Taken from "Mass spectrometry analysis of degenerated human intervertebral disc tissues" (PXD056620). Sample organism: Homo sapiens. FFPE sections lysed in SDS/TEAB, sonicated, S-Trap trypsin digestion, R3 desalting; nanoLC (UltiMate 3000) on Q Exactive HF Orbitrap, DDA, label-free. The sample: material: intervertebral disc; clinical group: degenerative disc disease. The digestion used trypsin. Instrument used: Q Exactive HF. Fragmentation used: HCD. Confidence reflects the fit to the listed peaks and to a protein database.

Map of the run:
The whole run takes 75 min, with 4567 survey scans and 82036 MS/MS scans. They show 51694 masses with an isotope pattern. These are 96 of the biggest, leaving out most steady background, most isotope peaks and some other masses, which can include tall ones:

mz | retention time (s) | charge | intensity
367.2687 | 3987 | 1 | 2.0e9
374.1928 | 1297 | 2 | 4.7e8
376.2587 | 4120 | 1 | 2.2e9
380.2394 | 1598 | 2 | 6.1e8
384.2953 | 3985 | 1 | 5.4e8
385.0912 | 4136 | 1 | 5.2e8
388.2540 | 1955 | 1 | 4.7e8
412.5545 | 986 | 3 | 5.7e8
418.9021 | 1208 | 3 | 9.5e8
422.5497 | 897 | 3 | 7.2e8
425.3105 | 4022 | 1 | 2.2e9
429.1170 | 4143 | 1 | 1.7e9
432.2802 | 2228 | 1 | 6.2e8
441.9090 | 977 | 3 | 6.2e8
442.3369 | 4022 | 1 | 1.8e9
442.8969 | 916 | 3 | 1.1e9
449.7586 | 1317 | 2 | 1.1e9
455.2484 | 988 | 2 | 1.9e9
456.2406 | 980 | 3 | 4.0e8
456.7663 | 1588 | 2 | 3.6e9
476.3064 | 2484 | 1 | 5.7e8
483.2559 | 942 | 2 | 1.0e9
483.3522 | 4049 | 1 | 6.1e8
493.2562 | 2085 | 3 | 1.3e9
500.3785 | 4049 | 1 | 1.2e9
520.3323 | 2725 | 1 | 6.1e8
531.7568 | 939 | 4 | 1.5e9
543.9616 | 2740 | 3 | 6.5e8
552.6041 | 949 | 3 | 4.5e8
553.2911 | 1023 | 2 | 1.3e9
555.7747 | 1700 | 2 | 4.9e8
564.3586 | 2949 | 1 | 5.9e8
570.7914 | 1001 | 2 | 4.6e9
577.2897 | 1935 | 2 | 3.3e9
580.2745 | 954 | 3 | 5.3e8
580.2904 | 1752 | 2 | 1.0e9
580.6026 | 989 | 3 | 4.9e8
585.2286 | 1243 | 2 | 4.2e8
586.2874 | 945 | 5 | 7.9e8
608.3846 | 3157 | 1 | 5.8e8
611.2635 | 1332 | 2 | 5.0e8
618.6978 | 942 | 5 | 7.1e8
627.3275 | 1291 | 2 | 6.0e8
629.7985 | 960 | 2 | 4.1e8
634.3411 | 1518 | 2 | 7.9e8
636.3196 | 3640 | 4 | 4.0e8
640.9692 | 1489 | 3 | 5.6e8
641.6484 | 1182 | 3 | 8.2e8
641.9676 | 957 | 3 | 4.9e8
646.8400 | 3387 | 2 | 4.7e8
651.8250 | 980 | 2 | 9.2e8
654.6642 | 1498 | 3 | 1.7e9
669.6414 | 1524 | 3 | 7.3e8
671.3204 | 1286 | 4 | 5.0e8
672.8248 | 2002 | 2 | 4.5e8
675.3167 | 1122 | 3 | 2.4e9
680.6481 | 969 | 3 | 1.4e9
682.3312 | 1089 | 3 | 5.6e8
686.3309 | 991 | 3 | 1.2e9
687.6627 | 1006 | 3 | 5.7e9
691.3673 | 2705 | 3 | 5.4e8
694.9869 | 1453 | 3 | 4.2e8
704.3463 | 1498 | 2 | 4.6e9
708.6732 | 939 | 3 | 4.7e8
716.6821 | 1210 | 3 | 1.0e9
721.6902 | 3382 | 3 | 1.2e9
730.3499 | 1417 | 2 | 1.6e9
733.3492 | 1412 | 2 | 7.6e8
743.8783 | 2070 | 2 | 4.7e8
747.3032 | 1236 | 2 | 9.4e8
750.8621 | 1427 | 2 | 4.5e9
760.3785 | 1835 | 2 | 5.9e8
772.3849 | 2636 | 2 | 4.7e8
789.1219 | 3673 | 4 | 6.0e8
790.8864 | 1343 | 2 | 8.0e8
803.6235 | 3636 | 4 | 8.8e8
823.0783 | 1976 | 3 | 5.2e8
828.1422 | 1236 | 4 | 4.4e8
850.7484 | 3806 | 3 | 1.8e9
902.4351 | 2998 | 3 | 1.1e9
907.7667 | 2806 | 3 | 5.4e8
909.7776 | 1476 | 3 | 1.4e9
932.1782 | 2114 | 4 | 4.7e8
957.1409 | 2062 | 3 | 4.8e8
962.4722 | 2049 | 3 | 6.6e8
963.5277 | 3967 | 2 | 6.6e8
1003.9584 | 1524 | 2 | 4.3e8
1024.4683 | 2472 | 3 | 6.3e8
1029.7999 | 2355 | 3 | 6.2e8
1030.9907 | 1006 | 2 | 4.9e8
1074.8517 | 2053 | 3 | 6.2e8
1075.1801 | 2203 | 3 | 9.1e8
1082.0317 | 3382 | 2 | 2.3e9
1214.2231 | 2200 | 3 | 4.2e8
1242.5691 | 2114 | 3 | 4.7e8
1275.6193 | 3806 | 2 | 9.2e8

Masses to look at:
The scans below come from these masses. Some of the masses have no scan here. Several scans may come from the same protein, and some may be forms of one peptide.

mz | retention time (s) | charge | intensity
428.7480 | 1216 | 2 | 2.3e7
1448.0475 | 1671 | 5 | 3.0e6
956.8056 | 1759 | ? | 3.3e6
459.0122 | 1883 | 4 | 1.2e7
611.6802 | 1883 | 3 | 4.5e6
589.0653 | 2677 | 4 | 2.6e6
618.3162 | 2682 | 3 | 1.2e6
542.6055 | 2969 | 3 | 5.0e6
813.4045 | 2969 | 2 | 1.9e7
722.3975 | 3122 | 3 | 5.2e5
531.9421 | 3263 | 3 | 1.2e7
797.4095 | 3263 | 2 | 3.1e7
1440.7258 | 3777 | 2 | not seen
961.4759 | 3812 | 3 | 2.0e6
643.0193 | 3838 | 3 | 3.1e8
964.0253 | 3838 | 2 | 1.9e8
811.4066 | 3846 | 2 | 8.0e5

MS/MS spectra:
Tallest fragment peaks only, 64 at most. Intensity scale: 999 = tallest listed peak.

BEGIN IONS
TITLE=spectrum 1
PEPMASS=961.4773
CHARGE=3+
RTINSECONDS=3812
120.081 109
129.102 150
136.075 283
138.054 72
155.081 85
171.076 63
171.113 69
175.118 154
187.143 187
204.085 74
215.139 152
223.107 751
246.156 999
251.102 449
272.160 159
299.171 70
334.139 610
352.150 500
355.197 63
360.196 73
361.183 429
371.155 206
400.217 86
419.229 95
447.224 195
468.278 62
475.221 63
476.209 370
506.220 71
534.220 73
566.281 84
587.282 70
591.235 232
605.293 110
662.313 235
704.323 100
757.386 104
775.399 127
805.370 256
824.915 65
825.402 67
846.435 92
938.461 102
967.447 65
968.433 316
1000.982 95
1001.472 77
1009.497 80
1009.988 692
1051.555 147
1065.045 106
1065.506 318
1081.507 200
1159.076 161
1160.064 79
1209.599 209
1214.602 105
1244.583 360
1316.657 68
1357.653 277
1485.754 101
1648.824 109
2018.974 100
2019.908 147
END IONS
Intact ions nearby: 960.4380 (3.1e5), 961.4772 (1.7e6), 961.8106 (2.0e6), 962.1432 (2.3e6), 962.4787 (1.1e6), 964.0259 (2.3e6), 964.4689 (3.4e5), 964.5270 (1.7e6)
Top hit: SYTITGLQPGTDYKIYLYTLN[+0.9840]DN[+0.9840]AR 99%
From: Fibronectin (FN1, P02751)
Annotation:
- 175.118: y1
- 246.156: y2
- 361.183: y3
- 476.209: y4
- 591.235: y5
- 704.323: y6
- 805.370: y7
- 968.433: y8
- 1081.507: y9
- 1244.583: y10
- 1357.653: y11
- 1485.754: y12
- 1648.824: y13
- 824.915: y13 2+
- 2018.974: y17
- 1009.988: y17 2+
- 1159.076: y20 2+
- 1209.599: y21 2+
- 1316.657: y23 2+
- 251.102: b2
- 352.150: b3
- 566.281: b5
- 1000.982: y17-H2O 2+
- 1001.472: y17-NH3 2+
- 1065.506: y18-NH3 2+
- 334.139: b3-H2O
- 447.224: b4-H2O
- 605.293: b6-H2O
- 846.435: b8-H2O
- 223.107: a2
- 155.081: internal PG
- 171.113: internal GL
- 187.143: internal TI-CO
- 215.139: internal TI
- 272.160: internal ITG
- 299.171: internal GLQ
- 371.155: internal PGTD
- 400.217: internal TGLQ
- 534.220: internal PGTDY
- 662.313: internal PGTDYK
- 136.075: Imm-Y

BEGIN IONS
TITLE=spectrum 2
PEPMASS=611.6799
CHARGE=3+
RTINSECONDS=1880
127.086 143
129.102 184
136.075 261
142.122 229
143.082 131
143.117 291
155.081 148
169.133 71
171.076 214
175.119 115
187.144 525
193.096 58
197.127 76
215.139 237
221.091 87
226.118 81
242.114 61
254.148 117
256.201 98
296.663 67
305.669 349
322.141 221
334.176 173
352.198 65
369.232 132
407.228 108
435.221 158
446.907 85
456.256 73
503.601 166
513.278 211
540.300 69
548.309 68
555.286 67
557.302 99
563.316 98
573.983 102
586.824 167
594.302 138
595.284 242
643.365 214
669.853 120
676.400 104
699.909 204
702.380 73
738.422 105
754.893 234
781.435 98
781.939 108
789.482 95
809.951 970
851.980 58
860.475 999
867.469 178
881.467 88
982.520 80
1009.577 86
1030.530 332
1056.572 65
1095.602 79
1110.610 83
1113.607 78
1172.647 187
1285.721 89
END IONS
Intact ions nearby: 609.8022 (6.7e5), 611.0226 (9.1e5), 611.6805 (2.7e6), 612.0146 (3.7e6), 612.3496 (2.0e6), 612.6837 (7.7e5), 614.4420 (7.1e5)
Top hit: ITGYIIK[+14.0157]YEKPGSPPR 90%
From: Fibronectin (FN1, P02751)
Annotation:
- 175.119: y1
- 456.256: y4
- 513.278: y5
- 305.669: y6 2+
- 738.422: y7
- 867.469: y8
- 1030.530: y9
- 1172.647: y10
- 586.824: y10 2+
- 1285.721: y11
- 643.365: y11 2+
- 699.909: y12 2+
- 809.951: y14 2+
- 540.300: y14 3+
- 860.475: y15 2+
- 573.983: y15 3+
- 215.139: b2
- 435.221: b4
- 548.309: b5
- 1095.602: b9
- 781.435: b14 2+
- 352.198: y3-NH3
- 296.663: y6-H2O 2+
- 197.127: b2-H2O
- 254.148: b3-H2O
- 187.144: a2
- 407.228: a4
- 127.086: internal PG-CO
- 155.081: internal PG
- 193.096: internal GY-CO
- 221.091: internal GY
- 242.114: internal PGS
- 256.201: internal IK[+14.0157]
- 322.141: internal TGY
- 334.176: internal GYI
- 563.316: internal K[+14.0157]YEK
- 136.075: Imm-Y
- 781.939: b14 2+ M+1

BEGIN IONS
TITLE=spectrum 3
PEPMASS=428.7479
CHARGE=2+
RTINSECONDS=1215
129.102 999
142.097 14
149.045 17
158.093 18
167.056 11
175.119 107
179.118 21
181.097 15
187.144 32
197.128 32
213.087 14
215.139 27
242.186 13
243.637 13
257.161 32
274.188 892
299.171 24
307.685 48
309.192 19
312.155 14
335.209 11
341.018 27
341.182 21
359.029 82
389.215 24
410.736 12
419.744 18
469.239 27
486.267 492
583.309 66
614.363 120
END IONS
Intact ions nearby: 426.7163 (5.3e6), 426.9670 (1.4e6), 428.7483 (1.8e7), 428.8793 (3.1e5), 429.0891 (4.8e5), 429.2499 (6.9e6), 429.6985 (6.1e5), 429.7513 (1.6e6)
Top hit: [+27.9949]-TIKPDVR 90%
From: Fibronectin (FN1, P02751)
Annotation:
- 175.119: y1
- 274.188: y2
- 389.215: y3
- 486.267: y4
- 243.637: y4 2+
- 614.363: y5
- 307.685: y5 2+
- 583.309: b5
- 158.093: y1-NH3
- 257.161: y2-NH3
- 469.239: y4-NH3
- 299.171: y5-NH3 2+
- 215.139: a2
- 419.744: precursor-H2O 2+
- 213.087: internal PD
- 242.186: internal IK
- 312.155: internal PDV
- 341.182: internal KPD

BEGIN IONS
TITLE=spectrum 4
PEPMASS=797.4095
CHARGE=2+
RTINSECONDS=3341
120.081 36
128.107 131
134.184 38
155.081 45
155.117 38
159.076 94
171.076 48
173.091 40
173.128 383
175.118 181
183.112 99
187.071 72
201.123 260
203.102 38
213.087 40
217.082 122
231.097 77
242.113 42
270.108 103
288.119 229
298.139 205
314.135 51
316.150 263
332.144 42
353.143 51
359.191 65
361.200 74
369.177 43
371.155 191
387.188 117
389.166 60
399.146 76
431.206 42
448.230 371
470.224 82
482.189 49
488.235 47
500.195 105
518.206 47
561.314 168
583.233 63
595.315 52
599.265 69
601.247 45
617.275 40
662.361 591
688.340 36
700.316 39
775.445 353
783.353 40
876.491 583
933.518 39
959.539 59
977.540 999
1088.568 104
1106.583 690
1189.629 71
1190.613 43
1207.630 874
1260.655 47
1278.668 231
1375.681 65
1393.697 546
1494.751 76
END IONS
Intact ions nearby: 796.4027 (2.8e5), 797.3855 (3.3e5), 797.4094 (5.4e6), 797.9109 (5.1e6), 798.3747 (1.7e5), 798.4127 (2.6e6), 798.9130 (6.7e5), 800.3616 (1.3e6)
Top hit: VTDATETTITISWR 99%
From: Fibronectin (FN1, P02751)
Annotation:
- 175.118: y1
- 361.200: y2
- 448.230: y3
- 561.314: y4
- 662.361: y5
- 775.445: y6
- 876.491: y7
- 977.540: y8
- 1106.583: y9
- 1207.630: y10
- 1278.668: y11
- 1393.697: y12
- 1494.751: y13
- 201.123: b2
- 316.150: b3
- 387.188: b4
- 488.235: b5
- 617.275: b6
- 431.206: y3-NH3
- 1088.568: y9-H2O
- 1189.629: y10-H2O
- 1190.613: y10-NH3
- 595.315: y10-H2O 2+
- 1260.655: y11-H2O
- 1375.681: y12-H2O
- 688.340: y12-H2O 2+
- 183.112: b2-H2O
- 298.139: b3-H2O
- 369.177: b4-H2O
- 470.224: b5-H2O
- 599.265: b6-H2O
- 700.316: b7-H2O
- 173.128: a2
- 359.191: a4
- 155.081: internal AT-H2O
- 159.076: internal DA-CO
- 173.091: internal AT
- 187.071: internal DA
- 203.102: internal TT
- 213.087: internal TE-H2O
- 217.082: internal TD
- 231.097: internal TE
- 270.108: internal TDA-H2O
- 288.119: internal TDA
- 314.135: internal TET-H2O
- 332.144: internal TET
- 389.166: internal TDAT

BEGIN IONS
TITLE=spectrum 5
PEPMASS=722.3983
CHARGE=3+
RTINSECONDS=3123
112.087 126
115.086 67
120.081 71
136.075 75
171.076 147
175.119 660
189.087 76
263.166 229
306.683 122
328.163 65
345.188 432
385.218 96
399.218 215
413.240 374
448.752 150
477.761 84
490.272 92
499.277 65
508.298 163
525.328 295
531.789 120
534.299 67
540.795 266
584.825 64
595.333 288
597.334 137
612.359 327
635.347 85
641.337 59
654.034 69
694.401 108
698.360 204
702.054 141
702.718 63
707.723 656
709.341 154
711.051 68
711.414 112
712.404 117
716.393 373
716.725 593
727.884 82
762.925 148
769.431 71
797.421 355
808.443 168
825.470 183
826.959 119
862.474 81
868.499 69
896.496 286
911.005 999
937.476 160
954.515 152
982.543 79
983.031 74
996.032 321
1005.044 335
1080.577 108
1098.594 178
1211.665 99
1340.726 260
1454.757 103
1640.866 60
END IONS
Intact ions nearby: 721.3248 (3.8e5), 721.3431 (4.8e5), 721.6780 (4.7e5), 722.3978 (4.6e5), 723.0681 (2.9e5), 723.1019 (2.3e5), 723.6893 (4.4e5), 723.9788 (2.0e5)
Top hit: TSRPAQGVVTTLENVSPPRR 99%
From: Fibronectin (FN1, P02751)
Annotation:
- 175.119: y1
- 525.328: y4
- 263.166: y4 2+
- 612.359: y5
- 306.683: y5 2+
- 825.470: y7
- 413.240: y7 2+
- 954.515: y8
- 477.761: y8 2+
- 534.299: y9 2+
- 584.825: y10 2+
- 635.347: y11 2+
- 762.925: y14 2+
- 826.959: y15 2+
- 862.474: y16 2+
- 911.005: y17 2+
- 189.087: b2
- 345.188: b3
- 641.337: b6
- 698.360: b7
- 797.421: b8
- 399.218: b8 2+
- 896.496: b9
- 448.752: b9 2+
- 499.277: b10 2+
- 1098.594: b11
- 1211.665: b12
- 1340.726: b13
- 1454.757: b14
- 727.884: b14 2+
- 1640.866: b16
- 996.032: b19 2+
- 508.298: y4-NH3
- 595.333: y5-NH3
- 694.401: y6-NH3
- 808.443: y7-NH3
- 937.476: y8-NH3
- 171.076: b2-H2O
- 328.163: b3-NH3
- 490.272: b10-H2O 2+
- 1080.577: b11-H2O
- 540.795: b11-H2O 2+
- 597.334: b12-H2O 2+
- 769.431: a8
- 868.499: a9
- 716.393: precursor-H2O 3+
- 716.725: precursor-NH3 3+
- 112.087: Imm-R-NH3

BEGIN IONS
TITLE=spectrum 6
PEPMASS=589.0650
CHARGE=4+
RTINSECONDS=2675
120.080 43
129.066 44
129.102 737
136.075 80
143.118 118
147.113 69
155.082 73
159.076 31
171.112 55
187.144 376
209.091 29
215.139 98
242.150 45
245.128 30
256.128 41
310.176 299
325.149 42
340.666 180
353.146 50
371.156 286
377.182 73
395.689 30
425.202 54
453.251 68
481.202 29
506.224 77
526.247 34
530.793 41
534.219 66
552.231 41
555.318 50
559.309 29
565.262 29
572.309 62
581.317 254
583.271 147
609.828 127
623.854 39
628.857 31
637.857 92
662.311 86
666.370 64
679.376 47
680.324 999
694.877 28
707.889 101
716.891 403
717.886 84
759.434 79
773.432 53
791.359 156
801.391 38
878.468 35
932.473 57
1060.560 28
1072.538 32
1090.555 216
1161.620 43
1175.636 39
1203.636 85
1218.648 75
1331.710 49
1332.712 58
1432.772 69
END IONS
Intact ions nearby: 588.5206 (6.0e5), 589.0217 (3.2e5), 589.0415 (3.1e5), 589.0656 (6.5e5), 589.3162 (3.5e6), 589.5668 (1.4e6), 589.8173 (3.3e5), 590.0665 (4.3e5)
Top hit: TIKPDVRSYTITGLQPGTDYK 98%
From: Fibronectin (FN1, P02751)
Annotation:
- 147.113: y1
- 310.176: y2
- 425.202: y3
- 526.247: y4
- 583.271: y5
- 680.324: y6
- 340.666: y6 2+
- 215.139: b2
- 555.318: b5
- 530.793: b9 2+
- 1161.620: b10
- 581.317: b10 2+
- 637.857: b11 2+
- 1432.772: b13
- 716.891: b13 2+
- 773.432: b14 2+
- 129.102: y1-H2O
- 565.262: y5-H2O
- 662.311: y6-H2O
- 791.359: y7-NH3
- 395.689: y7-H2O 2+
- 572.309: b10-H2O 2+
- 628.857: b11-H2O 2+
- 679.376: b12-H2O 2+
- 707.889: b13-H2O 2+
- 187.144: a2
- 143.118: internal GL-CO
- 155.082: internal PG
- 159.076: internal TG
- 171.112: internal GL
- 242.150: internal LQ
- 256.128: internal PGT
- 371.156: internal PGTD
- 534.219: internal PGTDY
- 136.075: Imm-Y

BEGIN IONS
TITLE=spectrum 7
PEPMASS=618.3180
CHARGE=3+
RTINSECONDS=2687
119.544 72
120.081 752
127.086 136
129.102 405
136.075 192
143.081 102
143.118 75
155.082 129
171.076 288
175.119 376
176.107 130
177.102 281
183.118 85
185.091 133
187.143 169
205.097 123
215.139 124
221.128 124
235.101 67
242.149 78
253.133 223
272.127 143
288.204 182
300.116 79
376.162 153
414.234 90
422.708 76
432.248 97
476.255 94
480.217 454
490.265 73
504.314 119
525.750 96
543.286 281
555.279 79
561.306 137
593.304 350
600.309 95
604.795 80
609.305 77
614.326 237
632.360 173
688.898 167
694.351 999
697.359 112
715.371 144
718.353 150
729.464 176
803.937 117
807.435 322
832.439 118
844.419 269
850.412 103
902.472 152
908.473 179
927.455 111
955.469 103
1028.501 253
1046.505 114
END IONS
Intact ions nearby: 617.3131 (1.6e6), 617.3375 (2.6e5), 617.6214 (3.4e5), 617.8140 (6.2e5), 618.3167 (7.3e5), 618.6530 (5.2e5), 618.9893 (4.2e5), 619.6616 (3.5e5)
Top hit: ARVTDATETTITISW[+31.9898]R 90%
From: Fibronectin (FN1, P02751)
Annotation:
- 175.119: y1
- 480.217: y3
- 593.304: y4
- 694.351: y5
- 807.435: y6
- 908.473: y7
- 543.286: b5
- 614.326: b6
- 715.371: b7
- 844.419: b8
- 422.708: b8 2+
- 1046.505: b10
- 376.162: y2-NH3
- 697.359: b7-H2O
- 927.455: b9-H2O
- 1028.501: b10-H2O
- 187.143: internal TI-CO
- 215.139: internal TI

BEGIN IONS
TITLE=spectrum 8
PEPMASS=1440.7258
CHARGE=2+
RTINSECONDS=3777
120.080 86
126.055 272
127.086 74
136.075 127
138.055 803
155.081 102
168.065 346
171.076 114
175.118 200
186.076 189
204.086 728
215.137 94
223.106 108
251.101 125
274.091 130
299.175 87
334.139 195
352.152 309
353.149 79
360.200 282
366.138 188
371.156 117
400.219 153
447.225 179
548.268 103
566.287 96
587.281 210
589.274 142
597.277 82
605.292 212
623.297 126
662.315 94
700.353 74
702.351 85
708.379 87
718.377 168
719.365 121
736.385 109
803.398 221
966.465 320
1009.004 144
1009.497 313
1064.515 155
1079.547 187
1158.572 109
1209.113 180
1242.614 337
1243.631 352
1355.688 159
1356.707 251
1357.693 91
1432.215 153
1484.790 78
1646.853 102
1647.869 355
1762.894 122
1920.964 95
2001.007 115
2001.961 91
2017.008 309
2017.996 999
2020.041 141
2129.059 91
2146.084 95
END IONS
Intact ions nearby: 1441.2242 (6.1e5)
Against scan 1, this peptide measures about 1.97 Da lighter. Shared peaks include scan 1's b2, b3, b5 and y1. Moved by the same mass: that scan's y5 to 589.274, y6 to 702.351, y7 to 803.398, y8 to 966.465, y9 to 1079.547.
Top hit: SYTITGLQPGTDYKIYLYTLNDNAR 99%
From: Fibronectin (FN1, P02751)
Annotation:
- 175.118: y1
- 360.200: y3
- 589.274: y5
- 702.351: y6
- 803.398: y7
- 966.465: y8
- 1079.547: y9
- 1242.614: y10
- 1355.688: y11
- 1646.853: y13
- 2017.008: y17
- 1009.004: y17 2+
- 251.101: b2
- 352.152: b3
- 566.287: b5
- 623.297: b6
- 736.385: b7
- 1064.515: y18-NH3 2+
- 334.139: b3-H2O
- 447.225: b4-H2O
- 548.268: b5-H2O
- 605.292: b6-H2O
- 718.377: b7-H2O
- 223.106: a2
- 1432.215: precursor-NH3 2+
- 371.156: internal PGTD
- 400.219: internal TGLQ
- 662.315: internal PGTDYK
- 136.075: Imm-Y
- 1009.497: y17 2+ M+1

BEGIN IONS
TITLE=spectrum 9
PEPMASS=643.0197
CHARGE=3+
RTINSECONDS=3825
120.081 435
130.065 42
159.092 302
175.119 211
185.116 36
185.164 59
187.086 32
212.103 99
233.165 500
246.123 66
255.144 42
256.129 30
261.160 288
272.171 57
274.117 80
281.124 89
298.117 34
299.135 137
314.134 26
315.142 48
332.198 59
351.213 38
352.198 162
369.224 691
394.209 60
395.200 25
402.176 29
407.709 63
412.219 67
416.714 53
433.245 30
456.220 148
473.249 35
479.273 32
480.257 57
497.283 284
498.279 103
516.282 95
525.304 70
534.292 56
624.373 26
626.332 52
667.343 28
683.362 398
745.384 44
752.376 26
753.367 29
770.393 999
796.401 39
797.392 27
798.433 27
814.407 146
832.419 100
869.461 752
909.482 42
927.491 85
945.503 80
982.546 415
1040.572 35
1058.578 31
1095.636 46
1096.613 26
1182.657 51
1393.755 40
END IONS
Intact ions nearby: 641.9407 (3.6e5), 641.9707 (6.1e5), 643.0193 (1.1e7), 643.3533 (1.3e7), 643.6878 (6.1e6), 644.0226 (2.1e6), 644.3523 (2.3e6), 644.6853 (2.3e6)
Top hit: FLATTPNSLLVSWQPPR 99%
From: Fibronectin (FN1, P02751)
Annotation:
- 175.119: y1
- 272.171: y2
- 369.224: y3
- 185.116: y3 2+
- 497.283: y4
- 683.362: y5
- 770.393: y6
- 869.461: y7
- 982.546: y8
- 1095.636: y9
- 1182.657: y10
- 1393.755: y12
- 798.433: y14 2+
- 261.160: b2
- 332.198: b3
- 433.245: b4
- 534.292: b5
- 745.384: b7
- 832.419: b8
- 945.503: b9
- 1058.578: b10
- 255.144: y2-NH3
- 351.213: y3-H2O
- 352.198: y3-NH3
- 479.273: y4-H2O
- 480.257: y4-NH3
- 753.367: y6-NH3
- 516.282: b5-H2O
- 814.407: b8-H2O
- 927.491: b9-H2O
- 1040.572: b10-H2O
- 233.165: a2
- 212.103: internal PN
- 246.123: internal SW-CO
- 274.117: internal SW
- 281.124: internal PNS-H2O
- 299.135: internal PNS
- 315.142: internal WQ
- 402.176: internal SWQ
- 412.219: internal PNSL
- 525.304: internal PNSLL
- 624.373: internal PNSLLV
- 120.081: Imm-F
- 159.092: Imm-W

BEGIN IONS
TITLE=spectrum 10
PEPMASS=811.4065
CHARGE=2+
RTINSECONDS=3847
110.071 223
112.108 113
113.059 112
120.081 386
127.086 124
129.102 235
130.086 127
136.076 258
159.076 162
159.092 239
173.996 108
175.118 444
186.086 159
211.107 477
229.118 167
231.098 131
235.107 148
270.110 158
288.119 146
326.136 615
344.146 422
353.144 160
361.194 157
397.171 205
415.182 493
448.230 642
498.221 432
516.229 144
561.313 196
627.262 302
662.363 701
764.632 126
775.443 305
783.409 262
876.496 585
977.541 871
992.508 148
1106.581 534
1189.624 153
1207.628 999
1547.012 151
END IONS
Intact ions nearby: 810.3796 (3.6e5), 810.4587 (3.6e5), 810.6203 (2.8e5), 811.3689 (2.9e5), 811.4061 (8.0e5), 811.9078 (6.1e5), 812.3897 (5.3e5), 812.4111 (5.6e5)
Relative to scan 4, this peptide measures about 27.99 Da heavier. Shared peaks include that scan's y3, y4, y5, y6, y7, y8, y9 and y10. Moved by the same mass: scan 4's b2 to 229.118, b3 to 344.146, b4 to 415.182, b5 to 516.229.
Top hit: [+27.9949]-VTDATETTITISWR 90%
From: Fibronectin (FN1, P02751)
Annotation:
- 175.118: y1
- 361.194: y2
- 448.230: y3
- 561.313: y4
- 662.363: y5
- 775.443: y6
- 876.496: y7
- 977.541: y8
- 1106.581: y9
- 1207.628: y10
- 229.118: b2
- 344.146: b3
- 415.182: b4
- 516.229: b5
- 1189.624: y10-H2O
- 211.107: b2-H2O
- 326.136: b3-H2O
- 397.171: b4-H2O
- 498.221: b5-H2O
- 627.262: b6-H2O
- 231.098: internal TE
- 270.110: internal TDA-H2O
- 288.119: internal TDA
- 159.092: Imm-W

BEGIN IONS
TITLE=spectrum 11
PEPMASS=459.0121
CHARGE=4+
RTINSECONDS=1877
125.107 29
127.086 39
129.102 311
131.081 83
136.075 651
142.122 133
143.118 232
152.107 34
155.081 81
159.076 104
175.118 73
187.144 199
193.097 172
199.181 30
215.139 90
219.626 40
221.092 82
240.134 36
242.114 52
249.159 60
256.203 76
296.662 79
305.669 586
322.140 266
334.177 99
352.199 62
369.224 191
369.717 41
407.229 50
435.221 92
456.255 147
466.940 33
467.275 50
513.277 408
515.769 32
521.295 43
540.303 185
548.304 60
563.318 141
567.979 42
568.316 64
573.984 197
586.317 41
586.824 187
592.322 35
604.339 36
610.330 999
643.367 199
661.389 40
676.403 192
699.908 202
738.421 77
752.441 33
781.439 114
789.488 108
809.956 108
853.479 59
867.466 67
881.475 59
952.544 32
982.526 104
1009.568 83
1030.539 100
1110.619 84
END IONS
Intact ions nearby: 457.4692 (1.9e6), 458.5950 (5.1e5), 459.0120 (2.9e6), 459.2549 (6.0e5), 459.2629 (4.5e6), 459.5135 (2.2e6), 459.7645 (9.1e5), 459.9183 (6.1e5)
Same neutral mass as scan 2, in a different charge state and at about the same time. Shared peaks include scan 2's y8, y9, y10 2+, y11 2+, y12 2+, y14 2+, y14 3+ and y15 3+.
Top hit: ITGYIIK[+14.0157]YEKPGSPPR 90%
From: Fibronectin (FN1, P02751)
Annotation:
- 175.118: y1
- 369.224: y3
- 456.255: y4
- 513.277: y5
- 610.330: y6
- 305.669: y6 2+
- 738.421: y7
- 369.717: y7 2+
- 867.466: y8
- 1030.539: y9
- 515.769: y9 2+
- 586.824: y10 2+
- 643.367: y11 2+
- 699.908: y12 2+
- 466.940: y12 3+
- 809.956: y14 2+
- 540.303: y14 3+
- 573.984: y15 3+
- 215.139: b2
- 435.221: b4
- 548.304: b5
- 661.389: b6
- 781.439: b14 2+
- 521.295: b14 3+
- 352.199: y3-NH3
- 219.626: y4-H2O 2+
- 592.322: y6-H2O
- 296.662: y6-H2O 2+
- 187.144: a2
- 407.229: a4
- 127.086: internal PG-CO
- 131.081: internal TG-CO
- 155.081: internal PG
- 159.076: internal TG
- 193.097: internal GY-CO
- 221.092: internal GY
- 242.114: internal PGS
- 256.203: internal IK[+14.0157]
- 322.140: internal TGY
- 334.177: internal GYI
- 563.318: internal K[+14.0157]YEK
- 136.075: Imm-Y
- 467.275: y12 3+ M+1

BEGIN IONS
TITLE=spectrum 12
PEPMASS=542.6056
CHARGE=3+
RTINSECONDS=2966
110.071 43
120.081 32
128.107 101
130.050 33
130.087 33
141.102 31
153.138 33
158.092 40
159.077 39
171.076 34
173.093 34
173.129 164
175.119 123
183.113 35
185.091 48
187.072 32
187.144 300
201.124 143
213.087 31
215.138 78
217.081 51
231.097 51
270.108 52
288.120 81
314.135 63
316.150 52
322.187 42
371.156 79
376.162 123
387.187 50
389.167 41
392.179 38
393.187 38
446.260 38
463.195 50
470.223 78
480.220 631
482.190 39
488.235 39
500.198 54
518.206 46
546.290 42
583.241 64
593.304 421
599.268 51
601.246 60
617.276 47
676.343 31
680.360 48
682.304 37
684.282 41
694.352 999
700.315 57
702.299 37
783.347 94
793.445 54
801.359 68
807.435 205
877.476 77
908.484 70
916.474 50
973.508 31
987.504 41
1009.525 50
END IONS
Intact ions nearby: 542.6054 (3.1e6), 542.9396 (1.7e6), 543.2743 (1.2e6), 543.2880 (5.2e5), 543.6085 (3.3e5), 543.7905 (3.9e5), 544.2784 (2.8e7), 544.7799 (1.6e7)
Compared with scan 4, this peptide measures about 31.99 Da heavier. Shared peaks include scan 4's b2, b3, b4, b5, b6 and y1. Moved by the same mass: that scan's y2 to 393.187, y3 to 480.220, y4 to 593.304, y5 to 694.352, y6 to 807.435.
Top hit: VTDATETTITISW[+31.9898]R 90%
From: Fibronectin (FN1, P02751)
Annotation:
- 175.119: y1
- 393.187: y2
- 480.220: y3
- 593.304: y4
- 694.352: y5
- 807.435: y6
- 908.484: y7
- 1009.525: y8
- 201.124: b2
- 316.150: b3
- 387.187: b4
- 488.235: b5
- 617.276: b6
- 158.092: y1-NH3
- 376.162: y2-NH3
- 463.195: y3-NH3
- 676.343: y5-H2O
- 183.113: b2-H2O
- 470.223: b5-H2O
- 599.268: b6-H2O
- 700.315: b7-H2O
- 801.359: b8-H2O
- 173.129: a2
- 159.077: internal DA-CO
- 173.093: internal AT
- 187.072: internal DA
- 187.144: internal TI-CO
- 213.087: internal TE-H2O
- 215.138: internal TI
- 217.081: internal TD
- 231.097: internal TE
- 270.108: internal TDA-H2O
- 288.120: internal TDA
- 389.167: internal TDAT

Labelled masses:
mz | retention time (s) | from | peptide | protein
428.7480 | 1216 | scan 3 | [+27.9949]-TIKPDVR | FN1
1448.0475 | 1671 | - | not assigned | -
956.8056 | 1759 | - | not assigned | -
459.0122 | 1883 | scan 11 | ITGYIIK[+14.0157]YEKPGSPPR | FN1
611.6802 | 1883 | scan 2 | ITGYIIK[+14.0157]YEKPGSPPR | FN1
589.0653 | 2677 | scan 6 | TIKPDVRSYTITGLQPGTDYK | FN1
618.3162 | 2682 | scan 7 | ARVTDATETTITISW[+31.9898]R | FN1
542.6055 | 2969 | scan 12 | VTDATETTITISW[+31.9898]R | FN1
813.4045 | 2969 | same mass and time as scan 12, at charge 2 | VTDATETTITISW[+31.9898]R | FN1
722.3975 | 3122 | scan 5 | TSRPAQGVVTTLENVSPPRR | FN1
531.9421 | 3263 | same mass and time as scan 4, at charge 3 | VTDATETTITISWR | FN1
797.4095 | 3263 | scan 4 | VTDATETTITISWR | FN1
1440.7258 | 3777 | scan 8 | SYTITGLQPGTDYKIYLYTLNDNAR | FN1
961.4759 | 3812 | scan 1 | SYTITGLQPGTDYKIYLYTLN[+0.9840]DN[+0.9840]AR | FN1
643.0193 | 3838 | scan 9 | FLATTPNSLLVSWQPPR | FN1
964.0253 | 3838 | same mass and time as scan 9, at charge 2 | FLATTPNSLLVSWQPPR | FN1
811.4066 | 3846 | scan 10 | [+27.9949]-VTDATETTITISWR | FN1

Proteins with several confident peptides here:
- Scans 1, 2, 3, 4, 5, 6, 7, 8, 9, 10, 11 and 12: 8 peptides of Fibronectin (FN1, P02751). These scans cover residues 1891-1926, 1951-1982, 2002-2018 and 2021-2036 of its 2477 residues.